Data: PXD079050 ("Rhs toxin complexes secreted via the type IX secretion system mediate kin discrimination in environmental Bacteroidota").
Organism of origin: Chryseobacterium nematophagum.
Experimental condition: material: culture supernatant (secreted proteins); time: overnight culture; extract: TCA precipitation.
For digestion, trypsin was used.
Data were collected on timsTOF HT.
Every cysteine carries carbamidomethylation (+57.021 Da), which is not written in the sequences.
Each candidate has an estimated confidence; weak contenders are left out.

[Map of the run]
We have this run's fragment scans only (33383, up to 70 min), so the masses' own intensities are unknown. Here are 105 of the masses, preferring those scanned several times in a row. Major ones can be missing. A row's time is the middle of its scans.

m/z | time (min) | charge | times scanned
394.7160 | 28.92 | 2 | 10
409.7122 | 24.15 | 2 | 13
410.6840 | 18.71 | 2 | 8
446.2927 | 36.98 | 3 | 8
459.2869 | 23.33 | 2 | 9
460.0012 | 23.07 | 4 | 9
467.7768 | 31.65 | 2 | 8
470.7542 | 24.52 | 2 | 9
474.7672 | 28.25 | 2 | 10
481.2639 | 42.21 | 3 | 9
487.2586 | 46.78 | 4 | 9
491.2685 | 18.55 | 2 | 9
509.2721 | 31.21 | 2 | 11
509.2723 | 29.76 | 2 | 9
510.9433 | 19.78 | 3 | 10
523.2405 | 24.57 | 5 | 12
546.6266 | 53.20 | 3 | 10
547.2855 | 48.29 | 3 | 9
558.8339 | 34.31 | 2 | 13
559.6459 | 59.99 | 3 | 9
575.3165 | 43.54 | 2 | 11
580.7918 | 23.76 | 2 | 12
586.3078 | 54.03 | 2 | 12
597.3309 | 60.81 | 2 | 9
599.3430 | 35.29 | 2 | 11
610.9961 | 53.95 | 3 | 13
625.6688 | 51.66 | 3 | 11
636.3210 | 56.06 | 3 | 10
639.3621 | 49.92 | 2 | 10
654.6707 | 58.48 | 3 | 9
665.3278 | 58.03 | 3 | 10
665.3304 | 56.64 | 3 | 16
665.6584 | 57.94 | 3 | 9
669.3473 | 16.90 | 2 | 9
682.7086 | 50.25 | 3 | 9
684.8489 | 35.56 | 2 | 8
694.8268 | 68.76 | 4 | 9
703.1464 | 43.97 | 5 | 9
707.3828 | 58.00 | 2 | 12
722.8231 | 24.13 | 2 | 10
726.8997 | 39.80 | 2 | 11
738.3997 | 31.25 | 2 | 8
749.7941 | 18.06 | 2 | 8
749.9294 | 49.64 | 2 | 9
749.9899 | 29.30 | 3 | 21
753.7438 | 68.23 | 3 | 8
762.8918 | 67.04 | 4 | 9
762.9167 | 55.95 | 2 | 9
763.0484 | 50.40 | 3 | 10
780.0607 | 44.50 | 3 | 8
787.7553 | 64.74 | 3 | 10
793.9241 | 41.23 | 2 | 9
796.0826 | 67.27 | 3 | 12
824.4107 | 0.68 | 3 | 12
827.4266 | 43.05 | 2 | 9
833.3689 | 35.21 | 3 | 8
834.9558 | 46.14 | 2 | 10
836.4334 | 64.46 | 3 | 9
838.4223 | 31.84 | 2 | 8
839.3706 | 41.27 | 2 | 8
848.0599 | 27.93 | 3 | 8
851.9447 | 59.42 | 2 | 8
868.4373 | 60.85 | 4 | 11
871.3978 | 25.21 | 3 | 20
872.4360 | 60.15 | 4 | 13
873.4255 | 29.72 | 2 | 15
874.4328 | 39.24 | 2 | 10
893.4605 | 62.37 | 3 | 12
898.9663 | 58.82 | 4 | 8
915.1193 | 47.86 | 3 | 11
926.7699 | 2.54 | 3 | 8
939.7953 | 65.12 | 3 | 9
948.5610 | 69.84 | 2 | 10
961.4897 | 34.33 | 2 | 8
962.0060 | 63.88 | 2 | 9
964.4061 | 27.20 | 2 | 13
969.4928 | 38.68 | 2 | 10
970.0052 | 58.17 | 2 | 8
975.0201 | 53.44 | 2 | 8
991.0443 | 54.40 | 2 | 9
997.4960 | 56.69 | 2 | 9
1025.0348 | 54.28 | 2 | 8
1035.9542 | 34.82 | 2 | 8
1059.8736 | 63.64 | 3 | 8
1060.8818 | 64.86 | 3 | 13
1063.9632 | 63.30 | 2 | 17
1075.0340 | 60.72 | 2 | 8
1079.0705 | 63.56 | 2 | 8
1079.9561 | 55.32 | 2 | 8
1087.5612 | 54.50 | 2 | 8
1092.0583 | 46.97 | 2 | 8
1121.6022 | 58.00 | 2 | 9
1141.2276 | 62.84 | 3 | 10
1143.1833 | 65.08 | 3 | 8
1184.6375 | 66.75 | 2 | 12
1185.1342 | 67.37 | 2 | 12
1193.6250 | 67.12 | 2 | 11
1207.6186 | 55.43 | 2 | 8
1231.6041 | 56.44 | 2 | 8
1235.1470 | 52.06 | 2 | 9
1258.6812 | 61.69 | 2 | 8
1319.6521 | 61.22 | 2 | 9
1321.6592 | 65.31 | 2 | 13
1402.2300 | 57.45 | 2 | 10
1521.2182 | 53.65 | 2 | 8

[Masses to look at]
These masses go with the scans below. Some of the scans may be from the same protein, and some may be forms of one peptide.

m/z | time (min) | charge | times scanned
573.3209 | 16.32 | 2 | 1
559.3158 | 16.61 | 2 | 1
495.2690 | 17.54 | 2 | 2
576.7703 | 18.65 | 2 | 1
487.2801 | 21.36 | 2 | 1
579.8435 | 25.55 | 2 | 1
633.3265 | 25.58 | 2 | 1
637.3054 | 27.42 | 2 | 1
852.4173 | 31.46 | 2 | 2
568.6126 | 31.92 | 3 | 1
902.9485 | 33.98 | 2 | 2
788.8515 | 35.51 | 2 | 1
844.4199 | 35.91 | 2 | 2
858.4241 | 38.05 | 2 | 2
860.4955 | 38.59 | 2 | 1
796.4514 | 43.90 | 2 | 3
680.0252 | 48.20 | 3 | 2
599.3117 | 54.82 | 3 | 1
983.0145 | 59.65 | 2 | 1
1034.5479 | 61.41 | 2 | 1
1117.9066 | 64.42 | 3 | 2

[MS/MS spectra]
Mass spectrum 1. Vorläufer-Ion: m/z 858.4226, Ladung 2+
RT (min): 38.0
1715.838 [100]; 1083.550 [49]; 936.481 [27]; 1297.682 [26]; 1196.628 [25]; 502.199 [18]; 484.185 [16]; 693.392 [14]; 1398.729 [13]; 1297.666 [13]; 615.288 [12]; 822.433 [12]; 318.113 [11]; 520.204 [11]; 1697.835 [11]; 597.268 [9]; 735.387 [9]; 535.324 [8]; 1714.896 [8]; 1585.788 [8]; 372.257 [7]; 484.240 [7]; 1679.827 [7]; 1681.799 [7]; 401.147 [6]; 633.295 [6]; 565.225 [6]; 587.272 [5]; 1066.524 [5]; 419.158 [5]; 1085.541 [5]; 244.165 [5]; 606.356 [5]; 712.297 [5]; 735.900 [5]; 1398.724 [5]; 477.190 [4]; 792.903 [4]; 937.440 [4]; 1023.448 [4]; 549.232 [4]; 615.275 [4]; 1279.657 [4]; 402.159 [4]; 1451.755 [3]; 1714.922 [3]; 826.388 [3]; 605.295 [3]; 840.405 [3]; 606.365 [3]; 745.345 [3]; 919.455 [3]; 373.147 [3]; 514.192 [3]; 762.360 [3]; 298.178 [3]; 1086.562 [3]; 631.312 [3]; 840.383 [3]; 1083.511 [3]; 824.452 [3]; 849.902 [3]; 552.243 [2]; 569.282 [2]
Best candidate: MDATTIFNESAYKPK
Confidence in the match: near certain
Ions assigned:
m/z 244.165: y2
m/z 318.113: b3
m/z 372.257: y3
m/z 401.147: b4-H2O
m/z 419.158: b4
m/z 502.199: b5-H2O
m/z 520.204: b5
m/z 535.324: y4
m/z 605.295: a6
m/z 606.365: y5
m/z 615.275: b6-H2O
m/z 633.295: b6
m/z 693.392: y6
m/z 735.387: y13 2+
m/z 762.360: b7-H2O
m/z 792.903: y14 2+
m/z 822.433: y7
m/z 849.902: precursor-NH3 2+
m/z 919.455: y8-NH3
m/z 936.481: y8
m/z 1023.448: b9
m/z 1066.524: y9-NH3
m/z 1083.550: y9
m/z 1196.628: y10
m/z 1279.657: y11-H2O
m/z 1297.682: y11
m/z 1398.729: y12
m/z 1451.755: y13-H2O
m/z 1715.838: precursor

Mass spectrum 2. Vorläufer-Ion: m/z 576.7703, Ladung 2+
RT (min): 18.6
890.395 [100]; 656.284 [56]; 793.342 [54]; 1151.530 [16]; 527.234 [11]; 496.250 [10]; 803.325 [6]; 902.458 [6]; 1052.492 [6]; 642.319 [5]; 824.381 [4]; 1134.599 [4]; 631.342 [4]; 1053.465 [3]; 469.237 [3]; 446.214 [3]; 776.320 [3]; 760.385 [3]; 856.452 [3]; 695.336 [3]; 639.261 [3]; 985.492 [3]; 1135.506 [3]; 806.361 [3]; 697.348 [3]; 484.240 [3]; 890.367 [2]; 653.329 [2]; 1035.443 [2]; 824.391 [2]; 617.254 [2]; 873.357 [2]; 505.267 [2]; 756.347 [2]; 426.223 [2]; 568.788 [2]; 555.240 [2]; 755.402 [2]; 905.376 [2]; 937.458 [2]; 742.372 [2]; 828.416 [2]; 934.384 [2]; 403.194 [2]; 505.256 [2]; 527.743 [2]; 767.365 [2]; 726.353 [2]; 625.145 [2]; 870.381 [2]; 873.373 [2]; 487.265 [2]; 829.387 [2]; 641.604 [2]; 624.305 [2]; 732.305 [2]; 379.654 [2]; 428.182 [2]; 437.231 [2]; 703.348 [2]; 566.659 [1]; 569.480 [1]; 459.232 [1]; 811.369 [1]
Best candidate: VYPHCSYAR
Confidence in the match: near certain
Ions assigned:
m/z 496.250: y4
m/z 527.234: y8 2+
m/z 656.284: y5
m/z 776.320: y6-NH3
m/z 793.342: y6
m/z 873.373: y7-NH3
m/z 890.395: y7
m/z 1035.443: y8-H2O
m/z 1053.465: y8

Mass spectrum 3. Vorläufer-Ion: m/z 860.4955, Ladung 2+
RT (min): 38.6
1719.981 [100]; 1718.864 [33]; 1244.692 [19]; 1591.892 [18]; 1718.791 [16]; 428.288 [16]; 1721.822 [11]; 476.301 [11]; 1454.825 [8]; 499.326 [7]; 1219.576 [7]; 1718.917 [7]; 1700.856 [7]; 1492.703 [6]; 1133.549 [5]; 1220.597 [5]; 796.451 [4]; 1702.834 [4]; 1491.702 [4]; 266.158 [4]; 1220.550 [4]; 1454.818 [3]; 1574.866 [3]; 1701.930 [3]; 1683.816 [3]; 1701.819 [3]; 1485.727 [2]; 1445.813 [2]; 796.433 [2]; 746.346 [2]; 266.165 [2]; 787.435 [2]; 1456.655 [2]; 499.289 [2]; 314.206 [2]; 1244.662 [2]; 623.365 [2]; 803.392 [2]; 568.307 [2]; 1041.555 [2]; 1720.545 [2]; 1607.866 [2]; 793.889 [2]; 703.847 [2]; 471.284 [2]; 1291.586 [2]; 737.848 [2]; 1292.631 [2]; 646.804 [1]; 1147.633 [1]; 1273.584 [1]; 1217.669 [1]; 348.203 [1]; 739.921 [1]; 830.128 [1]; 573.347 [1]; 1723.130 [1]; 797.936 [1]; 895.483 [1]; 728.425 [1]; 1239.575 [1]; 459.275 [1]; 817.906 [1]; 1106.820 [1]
Best candidate: KHPLPPFTLETALQK
Confidence in the match: very likely
Ions assigned:
m/z 266.158: b2
m/z 348.203: internal HPL
m/z 459.275: b4-NH3
m/z 476.301: b4
m/z 573.347: b5
m/z 787.435: b14 2+
m/z 796.451: y14 2+
m/z 1147.633: y10
m/z 1244.662: b11-NH3
m/z 1244.692: y11
m/z 1445.813: b13
m/z 1454.825: y13
m/z 1574.866: y14-NH3
m/z 1591.892: y14
m/z 1719.981: precursor

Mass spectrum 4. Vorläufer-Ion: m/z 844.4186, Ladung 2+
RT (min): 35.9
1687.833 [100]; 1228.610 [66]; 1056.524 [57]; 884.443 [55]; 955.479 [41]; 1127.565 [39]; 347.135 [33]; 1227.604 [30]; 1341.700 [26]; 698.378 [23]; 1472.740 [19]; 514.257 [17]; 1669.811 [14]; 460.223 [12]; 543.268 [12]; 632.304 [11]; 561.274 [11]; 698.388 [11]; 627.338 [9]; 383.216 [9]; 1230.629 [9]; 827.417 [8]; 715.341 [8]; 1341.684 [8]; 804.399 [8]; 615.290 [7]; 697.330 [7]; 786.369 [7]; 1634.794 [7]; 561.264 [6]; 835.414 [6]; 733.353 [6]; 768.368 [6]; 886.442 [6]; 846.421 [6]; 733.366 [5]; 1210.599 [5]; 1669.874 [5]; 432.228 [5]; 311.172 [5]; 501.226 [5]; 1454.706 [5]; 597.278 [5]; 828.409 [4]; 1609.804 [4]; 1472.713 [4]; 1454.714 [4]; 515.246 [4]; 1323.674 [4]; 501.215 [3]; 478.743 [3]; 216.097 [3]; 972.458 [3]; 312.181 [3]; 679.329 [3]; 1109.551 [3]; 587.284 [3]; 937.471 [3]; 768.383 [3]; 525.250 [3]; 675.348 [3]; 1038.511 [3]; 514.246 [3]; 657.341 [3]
Best candidate: SQMLTATAGEAIMAHR
Confidence in the match: near certain
Ions assigned:
m/z 216.097: b2
m/z 312.181: y2
m/z 347.135: b3
m/z 383.216: y3
m/z 432.228: a4
m/z 460.223: b4
m/z 514.257: y4
m/z 543.268: b5-H2O
m/z 561.274: b5
m/z 615.290: b6-NH3
m/z 627.338: y5
m/z 632.304: b6
m/z 698.378: y6
m/z 715.341: b7-H2O
m/z 733.353: b7
m/z 786.369: b8-H2O
m/z 804.399: b8
m/z 827.417: y7
m/z 835.414: precursor-H2O 2+
m/z 884.443: y8
m/z 937.471: y9-H2O
m/z 955.479: y9
m/z 972.458: b10-H2O
m/z 1038.511: y10-H2O
m/z 1056.524: y10
m/z 1109.551: y11-H2O
m/z 1127.565: y11
m/z 1210.599: y12-H2O
m/z 1228.610: y12
m/z 1323.674: y13-H2O
m/z 1341.700: y13
m/z 1454.714: y14-H2O
m/z 1472.740: y14
m/z 1687.833: precursor

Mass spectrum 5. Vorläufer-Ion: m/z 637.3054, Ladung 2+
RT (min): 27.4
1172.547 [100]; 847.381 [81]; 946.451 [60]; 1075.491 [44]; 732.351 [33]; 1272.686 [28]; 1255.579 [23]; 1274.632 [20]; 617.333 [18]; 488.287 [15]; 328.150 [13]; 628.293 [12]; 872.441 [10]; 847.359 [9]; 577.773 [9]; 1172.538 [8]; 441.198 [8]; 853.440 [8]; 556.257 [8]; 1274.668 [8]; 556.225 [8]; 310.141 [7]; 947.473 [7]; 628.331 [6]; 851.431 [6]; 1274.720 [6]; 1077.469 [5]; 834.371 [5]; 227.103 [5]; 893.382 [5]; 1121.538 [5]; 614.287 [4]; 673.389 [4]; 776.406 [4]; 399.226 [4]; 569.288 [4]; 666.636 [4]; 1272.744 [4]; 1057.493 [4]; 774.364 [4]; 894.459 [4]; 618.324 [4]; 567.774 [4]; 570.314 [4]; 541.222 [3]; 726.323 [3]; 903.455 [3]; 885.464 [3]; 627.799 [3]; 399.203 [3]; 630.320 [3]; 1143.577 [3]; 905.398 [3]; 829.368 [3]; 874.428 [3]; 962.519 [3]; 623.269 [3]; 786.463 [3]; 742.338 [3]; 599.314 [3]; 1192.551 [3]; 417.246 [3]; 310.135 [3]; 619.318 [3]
Best candidate: no reliable match

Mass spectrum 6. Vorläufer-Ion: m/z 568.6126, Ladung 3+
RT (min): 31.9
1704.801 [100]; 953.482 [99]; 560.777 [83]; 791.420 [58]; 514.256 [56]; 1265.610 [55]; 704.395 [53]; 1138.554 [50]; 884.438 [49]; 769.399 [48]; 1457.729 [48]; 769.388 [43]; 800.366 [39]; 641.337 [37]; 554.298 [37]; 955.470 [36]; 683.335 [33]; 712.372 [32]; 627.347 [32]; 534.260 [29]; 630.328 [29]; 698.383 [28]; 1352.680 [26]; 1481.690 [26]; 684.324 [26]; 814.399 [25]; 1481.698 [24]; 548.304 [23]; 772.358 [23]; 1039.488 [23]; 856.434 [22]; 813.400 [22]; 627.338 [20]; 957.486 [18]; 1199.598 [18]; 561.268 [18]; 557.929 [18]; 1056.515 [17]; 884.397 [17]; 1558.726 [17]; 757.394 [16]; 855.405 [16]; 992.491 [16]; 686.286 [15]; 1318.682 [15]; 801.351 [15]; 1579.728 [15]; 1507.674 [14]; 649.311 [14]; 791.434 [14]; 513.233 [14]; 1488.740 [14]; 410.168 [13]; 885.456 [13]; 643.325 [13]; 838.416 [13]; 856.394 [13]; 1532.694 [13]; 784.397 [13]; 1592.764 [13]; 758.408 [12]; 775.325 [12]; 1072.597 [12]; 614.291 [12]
Compared with scan 4, the neutral mass is about 15.99 Da heavier. Recurring here: scan 4's y4, y5, y6, y8, y9 and y10. Moved by the same mass: that scan's y14 to 1488.740.
Best candidate: SQM(ox)LTATAGEAIMAHR
Confidence in the match: very likely
Ions assigned:
m/z 514.256: y4
m/z 627.338: y5
m/z 698.383: y6
m/z 884.438: y8
m/z 955.470: y9
m/z 1039.488: y10-NH3
m/z 1056.515: y10
m/z 1488.740: y14

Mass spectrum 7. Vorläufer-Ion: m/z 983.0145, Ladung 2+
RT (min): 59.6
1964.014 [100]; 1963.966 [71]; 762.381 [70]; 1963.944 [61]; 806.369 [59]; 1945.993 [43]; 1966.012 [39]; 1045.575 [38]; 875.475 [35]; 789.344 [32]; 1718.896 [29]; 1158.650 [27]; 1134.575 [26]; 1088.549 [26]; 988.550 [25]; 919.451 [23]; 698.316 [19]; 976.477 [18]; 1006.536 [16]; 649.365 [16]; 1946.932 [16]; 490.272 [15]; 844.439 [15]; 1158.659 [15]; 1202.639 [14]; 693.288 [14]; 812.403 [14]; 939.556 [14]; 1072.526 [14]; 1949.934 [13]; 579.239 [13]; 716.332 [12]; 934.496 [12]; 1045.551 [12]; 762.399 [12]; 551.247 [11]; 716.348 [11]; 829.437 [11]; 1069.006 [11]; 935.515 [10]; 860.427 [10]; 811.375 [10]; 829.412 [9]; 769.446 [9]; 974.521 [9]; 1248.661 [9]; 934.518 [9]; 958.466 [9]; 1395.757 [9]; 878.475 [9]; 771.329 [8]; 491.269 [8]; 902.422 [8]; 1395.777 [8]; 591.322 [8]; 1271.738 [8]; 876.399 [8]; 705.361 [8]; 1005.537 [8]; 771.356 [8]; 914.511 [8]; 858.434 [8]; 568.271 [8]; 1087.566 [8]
Best candidate: none found
Some peaks fit a peptide that may have been co-isolated: QNPVEFIEAGDIGAAVGFK [z=2] - b5 568.271, y7 649.365, y10 934.496, y11 1005.537, y12 1134.575

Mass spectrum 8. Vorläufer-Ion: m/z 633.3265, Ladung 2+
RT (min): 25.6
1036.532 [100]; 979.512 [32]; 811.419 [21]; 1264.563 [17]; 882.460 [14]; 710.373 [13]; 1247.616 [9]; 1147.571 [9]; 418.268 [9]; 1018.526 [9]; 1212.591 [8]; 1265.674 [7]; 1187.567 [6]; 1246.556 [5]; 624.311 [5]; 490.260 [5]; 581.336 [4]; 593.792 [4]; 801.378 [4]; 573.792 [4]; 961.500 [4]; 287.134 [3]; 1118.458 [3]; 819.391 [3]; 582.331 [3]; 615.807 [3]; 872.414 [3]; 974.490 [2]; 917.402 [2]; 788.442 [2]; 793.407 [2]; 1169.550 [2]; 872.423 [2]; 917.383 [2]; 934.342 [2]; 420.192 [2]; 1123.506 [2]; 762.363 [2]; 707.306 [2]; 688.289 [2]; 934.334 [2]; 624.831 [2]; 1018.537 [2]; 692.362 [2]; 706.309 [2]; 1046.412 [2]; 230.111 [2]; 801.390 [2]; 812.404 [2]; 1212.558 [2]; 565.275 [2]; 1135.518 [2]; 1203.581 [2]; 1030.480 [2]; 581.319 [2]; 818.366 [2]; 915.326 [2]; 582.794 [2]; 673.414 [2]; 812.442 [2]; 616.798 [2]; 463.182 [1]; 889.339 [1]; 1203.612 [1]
Best candidate: TQGPATEYSIAK
Confidence in the match: near certain
Ions assigned:
m/z 230.111: b2
m/z 287.134: b3
m/z 418.268: y4
m/z 490.260: y9 2+
m/z 573.792: y11-H2O 2+
m/z 581.336: y5
m/z 582.794: y11 2+
m/z 624.311: precursor-H2O 2+
m/z 692.362: y6-H2O
m/z 710.373: y6
m/z 793.407: y7-H2O
m/z 811.419: y7
m/z 882.460: y8
m/z 917.402: b9-H2O
m/z 961.500: y9-H2O
m/z 979.512: y9
m/z 1018.526: y10-H2O
m/z 1030.480: b10-H2O
m/z 1036.532: y10
m/z 1147.571: y11-NH3

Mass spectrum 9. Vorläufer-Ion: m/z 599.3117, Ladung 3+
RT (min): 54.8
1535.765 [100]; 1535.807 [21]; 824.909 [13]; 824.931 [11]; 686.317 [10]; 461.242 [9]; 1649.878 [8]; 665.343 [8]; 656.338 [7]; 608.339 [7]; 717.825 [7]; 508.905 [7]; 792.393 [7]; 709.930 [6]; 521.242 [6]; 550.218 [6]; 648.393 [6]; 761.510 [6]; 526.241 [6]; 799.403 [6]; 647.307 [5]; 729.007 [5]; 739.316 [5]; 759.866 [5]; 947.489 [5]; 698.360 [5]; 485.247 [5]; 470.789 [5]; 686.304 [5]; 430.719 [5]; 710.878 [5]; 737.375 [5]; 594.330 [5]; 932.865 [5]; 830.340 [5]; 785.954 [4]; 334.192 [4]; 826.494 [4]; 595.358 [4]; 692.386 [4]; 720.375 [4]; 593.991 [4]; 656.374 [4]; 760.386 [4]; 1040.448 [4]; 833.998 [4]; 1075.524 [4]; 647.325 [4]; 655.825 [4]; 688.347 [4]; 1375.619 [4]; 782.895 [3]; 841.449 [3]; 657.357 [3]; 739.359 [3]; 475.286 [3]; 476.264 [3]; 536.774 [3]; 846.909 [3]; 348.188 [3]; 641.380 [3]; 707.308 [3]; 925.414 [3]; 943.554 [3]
Best candidate: FIN(deam)GRDEIIEFLSNK
Confidence in the match: long shot
Ions assigned:
m/z 348.188: y3
m/z 608.339: y5
m/z 686.317: b6-H2O
m/z 710.878: y12 2+
m/z 737.375: y6
m/z 759.866: b13-NH3 2+
m/z 824.931: y14 2+
m/z 1535.765: b13

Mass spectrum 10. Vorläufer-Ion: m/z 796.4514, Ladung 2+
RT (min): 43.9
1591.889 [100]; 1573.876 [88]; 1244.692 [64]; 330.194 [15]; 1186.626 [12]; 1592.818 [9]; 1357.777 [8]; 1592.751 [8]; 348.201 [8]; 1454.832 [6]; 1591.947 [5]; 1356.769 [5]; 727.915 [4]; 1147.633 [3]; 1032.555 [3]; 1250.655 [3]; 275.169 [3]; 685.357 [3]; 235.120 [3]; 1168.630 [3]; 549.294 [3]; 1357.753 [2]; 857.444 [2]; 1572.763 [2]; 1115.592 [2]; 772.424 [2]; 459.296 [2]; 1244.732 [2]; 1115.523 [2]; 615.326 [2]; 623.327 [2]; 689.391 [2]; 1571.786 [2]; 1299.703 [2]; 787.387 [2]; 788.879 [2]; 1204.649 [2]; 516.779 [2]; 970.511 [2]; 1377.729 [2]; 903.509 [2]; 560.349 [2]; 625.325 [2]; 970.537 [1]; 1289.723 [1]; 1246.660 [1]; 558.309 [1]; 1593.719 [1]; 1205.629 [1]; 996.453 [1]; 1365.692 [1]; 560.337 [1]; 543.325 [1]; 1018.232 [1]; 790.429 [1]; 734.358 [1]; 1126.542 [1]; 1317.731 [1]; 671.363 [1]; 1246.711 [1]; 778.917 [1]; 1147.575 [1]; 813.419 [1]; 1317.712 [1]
Relative to scan 3, this peptide measures about 128.09 Da lighter. Recurring here: scan 3's y10, y11 and y13. Shifted by that mass: scan 3's b13 to 1317.712 (b12 here).
Best candidate: HPLPPFTLETALQK
Confidence in the match: near certain
Ions assigned:
m/z 235.120: b2
m/z 275.169: y2
m/z 330.194: b3-H2O
m/z 348.201: b3
m/z 459.296: y4
m/z 516.779: b9 2+
m/z 560.337: y5
m/z 671.363: b6-H2O
m/z 685.357: internal PPFTLE
m/z 689.391: y6
m/z 727.915: y13 2+
m/z 772.424: b7-H2O
m/z 790.429: b7
m/z 903.509: b8
m/z 1032.555: b9
m/z 1115.592: b10-H2O
m/z 1147.633: y10
m/z 1186.626: b11-H2O
m/z 1204.649: b11
m/z 1244.692: y11
m/z 1289.723: a12
m/z 1299.703: b12-H2O
m/z 1317.712: b12
m/z 1357.777: y12
m/z 1454.832: y13
m/z 1591.889: precursor

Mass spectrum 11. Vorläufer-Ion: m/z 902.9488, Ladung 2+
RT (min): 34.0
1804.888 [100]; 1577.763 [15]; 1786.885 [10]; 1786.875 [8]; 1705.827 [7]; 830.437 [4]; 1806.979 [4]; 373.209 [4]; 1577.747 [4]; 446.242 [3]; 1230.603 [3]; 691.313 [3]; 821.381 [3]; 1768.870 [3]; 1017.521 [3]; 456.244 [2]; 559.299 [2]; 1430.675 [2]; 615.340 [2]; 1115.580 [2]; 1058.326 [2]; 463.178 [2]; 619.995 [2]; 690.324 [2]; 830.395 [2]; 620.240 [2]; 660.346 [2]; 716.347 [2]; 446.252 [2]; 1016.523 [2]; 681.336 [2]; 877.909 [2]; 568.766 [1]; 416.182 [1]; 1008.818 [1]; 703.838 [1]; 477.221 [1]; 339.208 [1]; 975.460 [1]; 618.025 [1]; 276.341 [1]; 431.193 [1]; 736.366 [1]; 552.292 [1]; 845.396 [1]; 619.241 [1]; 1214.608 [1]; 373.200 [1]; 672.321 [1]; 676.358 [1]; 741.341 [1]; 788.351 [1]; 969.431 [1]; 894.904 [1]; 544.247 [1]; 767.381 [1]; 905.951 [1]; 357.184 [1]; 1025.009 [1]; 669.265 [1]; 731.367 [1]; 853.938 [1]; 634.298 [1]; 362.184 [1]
Best candidate: VQFAEDVWNTKNPEK
Confidence in the match: near certain
Ions assigned:
m/z 373.209: y3
m/z 446.242: b4
m/z 615.340: y5
m/z 821.381: b14-NH3 2+
m/z 830.437: y7
m/z 975.460: b8
m/z 1016.523: y8
m/z 1115.580: y9
m/z 1230.603: y10
m/z 1430.675: y12
m/z 1577.763: y13
m/z 1705.827: y14
m/z 1804.888: precursor

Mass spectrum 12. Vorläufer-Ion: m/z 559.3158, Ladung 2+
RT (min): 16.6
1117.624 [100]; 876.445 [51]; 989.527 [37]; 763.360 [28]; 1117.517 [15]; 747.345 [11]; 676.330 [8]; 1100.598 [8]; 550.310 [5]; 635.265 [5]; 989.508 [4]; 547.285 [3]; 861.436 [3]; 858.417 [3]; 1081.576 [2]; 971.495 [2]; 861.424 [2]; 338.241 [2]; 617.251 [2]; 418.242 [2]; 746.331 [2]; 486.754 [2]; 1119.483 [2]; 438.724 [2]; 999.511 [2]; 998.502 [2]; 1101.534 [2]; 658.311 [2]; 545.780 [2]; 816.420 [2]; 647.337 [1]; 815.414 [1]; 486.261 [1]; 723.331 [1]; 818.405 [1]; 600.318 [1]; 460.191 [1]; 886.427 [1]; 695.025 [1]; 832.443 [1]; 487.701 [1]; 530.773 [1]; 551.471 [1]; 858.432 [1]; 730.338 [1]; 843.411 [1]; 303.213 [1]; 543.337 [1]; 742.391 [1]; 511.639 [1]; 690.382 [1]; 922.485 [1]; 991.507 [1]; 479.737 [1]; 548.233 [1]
Best candidate: KLLSEEDRK
Confidence in the match: near certain
Ions assigned:
m/z 303.213: y2
m/z 338.241: b3-NH3
m/z 418.242: y3
m/z 438.724: y7 2+
m/z 486.261: b8 2+
m/z 486.754: y8-NH3 2+
m/z 547.285: y4
m/z 550.310: precursor-H2O 2+
m/z 658.311: y5-H2O
m/z 676.330: y5
m/z 746.331: y6-NH3
m/z 763.360: y6
m/z 815.414: b7
m/z 858.432: y7-H2O
m/z 876.445: y7
m/z 989.527: y8
m/z 1117.624: precursor

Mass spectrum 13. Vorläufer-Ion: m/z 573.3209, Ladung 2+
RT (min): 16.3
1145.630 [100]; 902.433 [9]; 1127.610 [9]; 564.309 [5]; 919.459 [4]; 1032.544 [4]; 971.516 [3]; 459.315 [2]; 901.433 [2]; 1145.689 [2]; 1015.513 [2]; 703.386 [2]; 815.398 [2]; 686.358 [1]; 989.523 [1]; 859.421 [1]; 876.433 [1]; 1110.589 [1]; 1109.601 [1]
Best candidate: LLSEEDRKR
Confidence in the match: near certain
Ions assigned:
m/z 459.315: y3
m/z 564.309: precursor-H2O 2+
m/z 686.358: y5-NH3
m/z 703.386: y5
m/z 815.398: y6-NH3
m/z 902.433: y7-NH3
m/z 919.459: y7
m/z 971.516: b8
m/z 1015.513: y8-NH3
m/z 1032.544: y8
m/z 1145.630: precursor

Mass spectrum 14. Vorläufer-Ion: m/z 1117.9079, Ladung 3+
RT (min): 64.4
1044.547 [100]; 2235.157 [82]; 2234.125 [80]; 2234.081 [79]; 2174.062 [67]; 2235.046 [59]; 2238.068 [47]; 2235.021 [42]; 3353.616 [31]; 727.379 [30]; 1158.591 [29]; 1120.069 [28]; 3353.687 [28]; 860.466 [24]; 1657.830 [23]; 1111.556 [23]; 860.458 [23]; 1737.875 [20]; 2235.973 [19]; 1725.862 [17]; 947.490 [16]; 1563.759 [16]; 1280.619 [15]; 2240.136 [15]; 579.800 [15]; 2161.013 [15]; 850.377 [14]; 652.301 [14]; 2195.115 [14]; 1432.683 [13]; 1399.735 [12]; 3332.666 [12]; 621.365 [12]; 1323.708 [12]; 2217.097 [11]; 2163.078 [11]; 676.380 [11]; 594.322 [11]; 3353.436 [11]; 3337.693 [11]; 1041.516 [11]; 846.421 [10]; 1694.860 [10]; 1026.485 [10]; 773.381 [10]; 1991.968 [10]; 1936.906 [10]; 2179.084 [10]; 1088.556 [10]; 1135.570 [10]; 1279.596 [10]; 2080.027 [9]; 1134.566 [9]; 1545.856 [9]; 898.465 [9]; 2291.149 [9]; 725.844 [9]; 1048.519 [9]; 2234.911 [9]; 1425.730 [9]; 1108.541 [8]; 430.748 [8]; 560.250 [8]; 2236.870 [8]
Best candidate: LVNGNIEETYFTSLLGGGSGALNPSPSPISGFR
Confidence in the match: very likely
Ions assigned:
m/z 579.800: y11 2+
m/z 594.322: b6-NH3
m/z 676.380: y6
m/z 860.466: y8
m/z 947.490: y9
m/z 1044.547: y10
m/z 1158.591: y11
m/z 1280.619: b11
m/z 1399.735: y14
m/z 1563.759: b14-H2O
m/z 1657.830: y18
m/z 1694.860: b15
m/z 1991.968: b20-H2O

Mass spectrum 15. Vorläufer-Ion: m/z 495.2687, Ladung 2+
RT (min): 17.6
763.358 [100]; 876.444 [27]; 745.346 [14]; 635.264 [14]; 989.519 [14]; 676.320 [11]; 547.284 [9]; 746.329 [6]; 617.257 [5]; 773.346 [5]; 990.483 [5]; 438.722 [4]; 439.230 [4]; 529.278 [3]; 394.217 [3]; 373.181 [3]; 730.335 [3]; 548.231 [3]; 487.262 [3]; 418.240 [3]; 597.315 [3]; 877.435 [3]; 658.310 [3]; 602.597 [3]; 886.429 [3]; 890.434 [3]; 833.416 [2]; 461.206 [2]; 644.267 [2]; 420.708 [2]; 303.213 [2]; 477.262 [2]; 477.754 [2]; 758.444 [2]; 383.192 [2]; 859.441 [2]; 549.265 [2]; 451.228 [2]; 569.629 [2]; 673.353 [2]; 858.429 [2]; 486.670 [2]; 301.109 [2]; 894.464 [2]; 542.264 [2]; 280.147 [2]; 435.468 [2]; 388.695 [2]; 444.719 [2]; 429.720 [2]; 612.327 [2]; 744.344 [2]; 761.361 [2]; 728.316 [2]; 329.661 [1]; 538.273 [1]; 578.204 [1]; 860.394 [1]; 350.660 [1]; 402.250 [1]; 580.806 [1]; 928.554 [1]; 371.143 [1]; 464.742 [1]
Relative to scan 12, the neutral mass is about 128.09 Da lighter. Recurring here: that scan's y2, y3, y4, y5, y6, y7 and y7 2+.
Best candidate: LLSEEDRK
Confidence in the match: near certain
Ions assigned:
m/z 303.213: y2
m/z 329.661: y5-H2O 2+
m/z 373.181: y6-H2O 2+
m/z 418.240: y3
m/z 429.720: y7-H2O 2+
m/z 438.722: y7 2+
m/z 529.278: y4-H2O
m/z 547.284: y4
m/z 658.310: y5-H2O
m/z 676.320: y5
m/z 745.346: y6-H2O
m/z 746.329: y6-NH3
m/z 763.358: y6
m/z 858.429: y7-H2O
m/z 876.444: y7
m/z 989.519: precursor

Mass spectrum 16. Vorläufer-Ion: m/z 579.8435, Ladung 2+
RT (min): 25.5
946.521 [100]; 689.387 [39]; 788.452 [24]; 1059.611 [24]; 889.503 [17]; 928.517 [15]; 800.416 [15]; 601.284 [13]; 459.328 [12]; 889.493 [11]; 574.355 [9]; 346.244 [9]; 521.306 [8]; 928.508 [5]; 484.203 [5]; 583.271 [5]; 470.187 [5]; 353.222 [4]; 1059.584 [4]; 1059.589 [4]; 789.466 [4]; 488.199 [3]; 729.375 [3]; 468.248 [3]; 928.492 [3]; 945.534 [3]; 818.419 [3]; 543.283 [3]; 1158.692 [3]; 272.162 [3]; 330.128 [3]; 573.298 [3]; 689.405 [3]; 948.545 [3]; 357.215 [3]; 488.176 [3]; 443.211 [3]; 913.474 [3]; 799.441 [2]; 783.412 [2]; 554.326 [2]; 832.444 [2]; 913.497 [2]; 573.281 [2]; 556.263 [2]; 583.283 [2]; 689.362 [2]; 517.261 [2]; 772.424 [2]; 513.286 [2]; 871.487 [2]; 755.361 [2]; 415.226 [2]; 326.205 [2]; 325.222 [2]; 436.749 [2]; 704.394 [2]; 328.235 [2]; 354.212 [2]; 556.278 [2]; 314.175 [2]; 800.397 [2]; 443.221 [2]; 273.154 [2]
Best candidate: VLGTVDDIKAK
Confidence in the match: near certain
Ions assigned:
m/z 272.162: internal LGT
m/z 328.235: y3-H2O
m/z 330.128: internal VDD
m/z 346.244: y3
m/z 353.222: b4-H2O
m/z 357.215: internal DIK
m/z 443.211: internal VDDI
m/z 459.328: y4
m/z 521.306: y10-H2O 2+
m/z 574.355: y5
m/z 689.387: y6
m/z 788.452: y7
m/z 871.487: y8-H2O
m/z 889.503: y8
m/z 928.508: y9-H2O
m/z 946.521: y9
m/z 1059.611: y10

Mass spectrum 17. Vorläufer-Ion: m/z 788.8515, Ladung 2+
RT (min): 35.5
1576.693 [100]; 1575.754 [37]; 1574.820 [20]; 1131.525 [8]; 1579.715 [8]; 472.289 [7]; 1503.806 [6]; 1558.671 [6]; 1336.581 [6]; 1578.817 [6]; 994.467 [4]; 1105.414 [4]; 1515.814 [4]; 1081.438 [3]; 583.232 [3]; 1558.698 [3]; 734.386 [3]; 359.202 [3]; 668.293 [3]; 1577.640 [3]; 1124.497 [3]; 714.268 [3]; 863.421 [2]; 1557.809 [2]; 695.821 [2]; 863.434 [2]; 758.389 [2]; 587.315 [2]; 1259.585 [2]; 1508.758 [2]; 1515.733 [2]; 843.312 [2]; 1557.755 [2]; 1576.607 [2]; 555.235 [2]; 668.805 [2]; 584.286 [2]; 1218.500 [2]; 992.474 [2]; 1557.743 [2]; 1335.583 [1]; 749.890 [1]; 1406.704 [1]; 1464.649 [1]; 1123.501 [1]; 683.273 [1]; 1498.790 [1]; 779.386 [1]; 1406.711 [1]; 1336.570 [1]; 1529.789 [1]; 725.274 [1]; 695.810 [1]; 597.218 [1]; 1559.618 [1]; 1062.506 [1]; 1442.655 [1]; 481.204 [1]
Best candidate: GEMQHMEFDIPSR
Confidence in the match: near certain
Ions assigned:
m/z 359.202: y3
m/z 472.289: y4
m/z 555.235: a5
m/z 583.232: b5
m/z 587.315: y5
m/z 695.821: y11 2+
m/z 714.268: b6
m/z 734.386: y6
m/z 843.312: b7
m/z 863.421: y7
m/z 994.467: y8
m/z 1105.414: b9
m/z 1131.525: y9
m/z 1218.500: b10
m/z 1259.585: y10
m/z 1576.693: precursor

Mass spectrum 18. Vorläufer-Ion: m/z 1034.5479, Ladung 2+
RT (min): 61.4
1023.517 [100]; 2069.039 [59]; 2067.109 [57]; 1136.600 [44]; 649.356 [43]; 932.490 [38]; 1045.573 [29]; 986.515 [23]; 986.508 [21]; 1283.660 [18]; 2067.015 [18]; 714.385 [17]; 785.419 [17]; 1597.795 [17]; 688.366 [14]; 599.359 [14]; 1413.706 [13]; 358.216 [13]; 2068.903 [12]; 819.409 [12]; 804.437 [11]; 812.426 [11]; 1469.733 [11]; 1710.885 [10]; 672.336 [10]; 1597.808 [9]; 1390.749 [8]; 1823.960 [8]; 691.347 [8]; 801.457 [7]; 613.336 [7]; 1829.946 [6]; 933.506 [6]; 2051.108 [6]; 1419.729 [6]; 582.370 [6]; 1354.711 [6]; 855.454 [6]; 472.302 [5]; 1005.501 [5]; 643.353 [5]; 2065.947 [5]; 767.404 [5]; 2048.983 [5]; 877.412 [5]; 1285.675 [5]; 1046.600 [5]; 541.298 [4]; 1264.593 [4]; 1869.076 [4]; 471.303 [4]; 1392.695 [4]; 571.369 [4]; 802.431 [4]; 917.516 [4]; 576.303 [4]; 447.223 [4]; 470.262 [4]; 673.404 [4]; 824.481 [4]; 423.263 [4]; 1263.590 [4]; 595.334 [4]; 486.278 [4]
Best candidate: IMILQDAFLPNYPEYLK
Confidence in the match: near certain
Ions assigned:
m/z 358.216: b3
m/z 423.263: y3
m/z 447.223: internal DAFL
m/z 470.262: internal ILQD
m/z 471.303: b4
m/z 486.278: internal MILQ
m/z 599.359: b5
m/z 649.356: y5
m/z 714.385: b6
m/z 767.404: b7-H2O
m/z 785.419: b7
m/z 812.426: y6
m/z 932.490: b8
m/z 1005.501: y8-H2O
m/z 1023.517: y8
m/z 1045.573: b9
m/z 1136.600: y9
m/z 1283.660: y10
m/z 1354.711: y11
m/z 1419.729: b12
m/z 1469.733: y12
m/z 1597.795: y13
m/z 1710.885: y14
m/z 1823.960: y15

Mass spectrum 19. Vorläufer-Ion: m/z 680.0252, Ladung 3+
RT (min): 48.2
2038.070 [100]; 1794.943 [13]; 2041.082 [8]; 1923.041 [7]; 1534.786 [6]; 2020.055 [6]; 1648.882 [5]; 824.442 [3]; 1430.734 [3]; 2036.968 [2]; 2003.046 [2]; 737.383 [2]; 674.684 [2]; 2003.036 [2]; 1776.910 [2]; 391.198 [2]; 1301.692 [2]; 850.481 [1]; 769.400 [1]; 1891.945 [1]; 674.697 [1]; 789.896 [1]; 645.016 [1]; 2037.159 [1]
Best candidate: DKFINGRDEIIEFLSNK
Confidence in the match: near certain
Ions assigned:
m/z 391.198: b3
m/z 737.383: y6
m/z 824.442: y14 2+
m/z 850.481: y7
m/z 1301.692: b11
m/z 1430.734: b12
m/z 1534.786: y13
m/z 1776.910: y15-H2O
m/z 1794.943: y15
m/z 1891.945: b16
m/z 1923.041: y16
m/z 2038.070: precursor

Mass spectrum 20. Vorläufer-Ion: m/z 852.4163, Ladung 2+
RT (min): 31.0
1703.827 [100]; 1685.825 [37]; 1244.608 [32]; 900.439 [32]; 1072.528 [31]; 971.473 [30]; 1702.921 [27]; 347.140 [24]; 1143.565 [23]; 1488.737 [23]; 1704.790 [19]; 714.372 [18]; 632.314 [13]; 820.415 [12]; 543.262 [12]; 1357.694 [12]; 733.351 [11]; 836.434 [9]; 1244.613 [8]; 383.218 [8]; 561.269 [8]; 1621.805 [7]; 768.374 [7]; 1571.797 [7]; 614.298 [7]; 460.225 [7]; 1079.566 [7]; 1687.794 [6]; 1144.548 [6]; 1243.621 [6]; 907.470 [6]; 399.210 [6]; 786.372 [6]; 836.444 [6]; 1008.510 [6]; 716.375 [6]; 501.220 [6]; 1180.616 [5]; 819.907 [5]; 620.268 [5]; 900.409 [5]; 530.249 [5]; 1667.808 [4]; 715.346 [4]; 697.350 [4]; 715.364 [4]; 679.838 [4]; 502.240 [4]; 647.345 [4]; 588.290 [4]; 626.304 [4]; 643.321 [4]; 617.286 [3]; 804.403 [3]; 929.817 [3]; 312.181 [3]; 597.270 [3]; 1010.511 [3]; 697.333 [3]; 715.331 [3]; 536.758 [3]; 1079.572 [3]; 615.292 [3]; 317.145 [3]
Against scan 4, the neutral mass is about 16.00 Da heavier. Shared peaks include scan 4's b3, b4, b5, b6, b7, b8, y2 and y3. Shifted by that mass: that scan's y4 to 530.249, y6 to 714.372, y8 to 900.439, y9 to 971.473, y10 to 1072.528.
Best candidate: SQMLTATAGEAIM(ox)AHR
Confidence in the match: near certain
Ions assigned:
m/z 312.181: y2
m/z 347.140: b3
m/z 383.218: y3
m/z 460.225: b4
m/z 530.249: y4
m/z 536.758: y10 2+
m/z 543.262: b5-H2O
m/z 561.269: b5
m/z 614.298: b6-H2O
m/z 615.292: b6-NH3
m/z 626.304: y5-NH3
m/z 632.314: b6
m/z 697.350: y6-NH3
m/z 714.372: y6
m/z 715.346: b7-H2O
m/z 733.351: b7
m/z 786.372: b8-H2O
m/z 804.403: b8
m/z 820.415: precursor-CH4SO 2+
m/z 836.444: y8-CH4SO
m/z 900.439: y8
m/z 971.473: y9
m/z 1072.528: y10
m/z 1079.566: y11-CH4SO
m/z 1143.565: y11
m/z 1180.616: y12-CH4SO
m/z 1244.608: y12
m/z 1357.694: y13
m/z 1488.737: y14
m/z 1703.827: precursor

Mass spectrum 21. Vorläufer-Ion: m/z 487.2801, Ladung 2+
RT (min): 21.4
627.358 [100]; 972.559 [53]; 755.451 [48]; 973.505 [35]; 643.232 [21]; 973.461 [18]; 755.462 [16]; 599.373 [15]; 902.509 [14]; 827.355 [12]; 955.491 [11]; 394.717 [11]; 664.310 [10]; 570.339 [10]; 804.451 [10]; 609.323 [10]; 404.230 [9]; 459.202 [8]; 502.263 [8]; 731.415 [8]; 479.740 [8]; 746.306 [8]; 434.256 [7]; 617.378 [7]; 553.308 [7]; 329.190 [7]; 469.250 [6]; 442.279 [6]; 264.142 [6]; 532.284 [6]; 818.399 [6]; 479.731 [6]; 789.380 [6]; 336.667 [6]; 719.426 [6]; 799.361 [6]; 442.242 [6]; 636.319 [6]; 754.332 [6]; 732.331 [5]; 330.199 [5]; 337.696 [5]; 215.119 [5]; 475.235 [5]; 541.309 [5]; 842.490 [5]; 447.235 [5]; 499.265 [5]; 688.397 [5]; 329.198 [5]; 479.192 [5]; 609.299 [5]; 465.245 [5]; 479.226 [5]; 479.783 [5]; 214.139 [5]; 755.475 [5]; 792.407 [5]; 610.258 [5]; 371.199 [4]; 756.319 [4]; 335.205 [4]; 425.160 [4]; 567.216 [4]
Best candidate: AFKGQIPGR
Confidence in the match: very likely
Ions assigned:
m/z 329.190: y3
m/z 329.198: b3-H2O
m/z 404.230: b4
m/z 442.279: y4
m/z 532.284: b5
m/z 553.308: y5-NH3
m/z 570.339: y5
m/z 627.358: y6
m/z 755.451: y7
m/z 902.509: y8

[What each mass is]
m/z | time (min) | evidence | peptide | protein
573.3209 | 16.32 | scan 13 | LLSEEDRKR | typA
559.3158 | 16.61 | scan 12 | KLLSEEDRK | typA
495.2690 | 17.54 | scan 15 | LLSEEDRK | typA
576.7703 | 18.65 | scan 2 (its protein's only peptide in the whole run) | VYPHCSYAR | GNAT family N-acetyltransferase (A0A3M7TB72) (rests on one peptide)
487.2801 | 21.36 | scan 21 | AFKGQIPGR | typA
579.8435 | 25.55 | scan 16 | VLGTVDDIKAK | purE
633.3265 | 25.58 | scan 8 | TQGPATEYSIAK | typA
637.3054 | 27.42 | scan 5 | unlabelled | -
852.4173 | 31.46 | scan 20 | SQMLTATAGEAIM(ox)AHR | typA
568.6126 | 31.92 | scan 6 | SQM(ox)LTATAGEAIMAHR | typA
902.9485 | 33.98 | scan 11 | VQFAEDVWNTKNPEK | Nuclear transport factor 2 family protein (A0A3M7L8C2)
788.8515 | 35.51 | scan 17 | GEMQHMEFDIPSR | typA
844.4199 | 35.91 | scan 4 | SQMLTATAGEAIMAHR | typA
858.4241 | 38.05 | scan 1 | MDATTIFNESAYKPK | Gliding motility protein GldB (A0A3M7LD72)
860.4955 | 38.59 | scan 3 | KHPLPPFTLETALQK | Nuclear transport factor 2 family protein (A0A3M7L8C2)
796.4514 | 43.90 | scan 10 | HPLPPFTLETALQK | Nuclear transport factor 2 family protein (A0A3M7L8C2)
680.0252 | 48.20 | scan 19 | DKFINGRDEIIEFLSNK | Nuclear transport factor 2 family protein (A0A3M7L8C2)
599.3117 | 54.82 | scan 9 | FIN(deam)GRDEIIEFLSNK (only a guess) | Nuclear transport factor 2 family protein (A0A3M7L8C2), if the peptide is right
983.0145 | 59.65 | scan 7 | unlabelled | -
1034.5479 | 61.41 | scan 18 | IMILQDAFLPNYPEYLK | Gliding motility protein GldB (A0A3M7LD72)
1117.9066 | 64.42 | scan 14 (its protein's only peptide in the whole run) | LVNGNIEETYFTSLLGGGSGALNPSPSPISGFR | Uncharacterized protein (A0A3M7LD27) (rests on one peptide)

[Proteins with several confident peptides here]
- Scans 1 and 18: 2 peptides of Gliding motility protein GldB (D1632_07180, A0A3M7LD72). These scans cover residues 208-224 and 311-325 of its 325 residues.
- Scans 3, 10, 11 and 19: 4 peptides of Nuclear transport factor 2 family protein (D1632_15620, A0A3M7L8C2). These scans cover residues 4-33 and 48-64 of its 138 residues. Scan 9 may belong here too.
- Scans 4, 6, 8, 12, 13, 15, 17, 20 and 21: 7 peptides of Large ribosomal subunit assembly factor BipA (typA, A0A3M7L8W5). These scans cover residues 430-442, 449-464, 470-478, 487-498 and 585-594 of its 600 residues.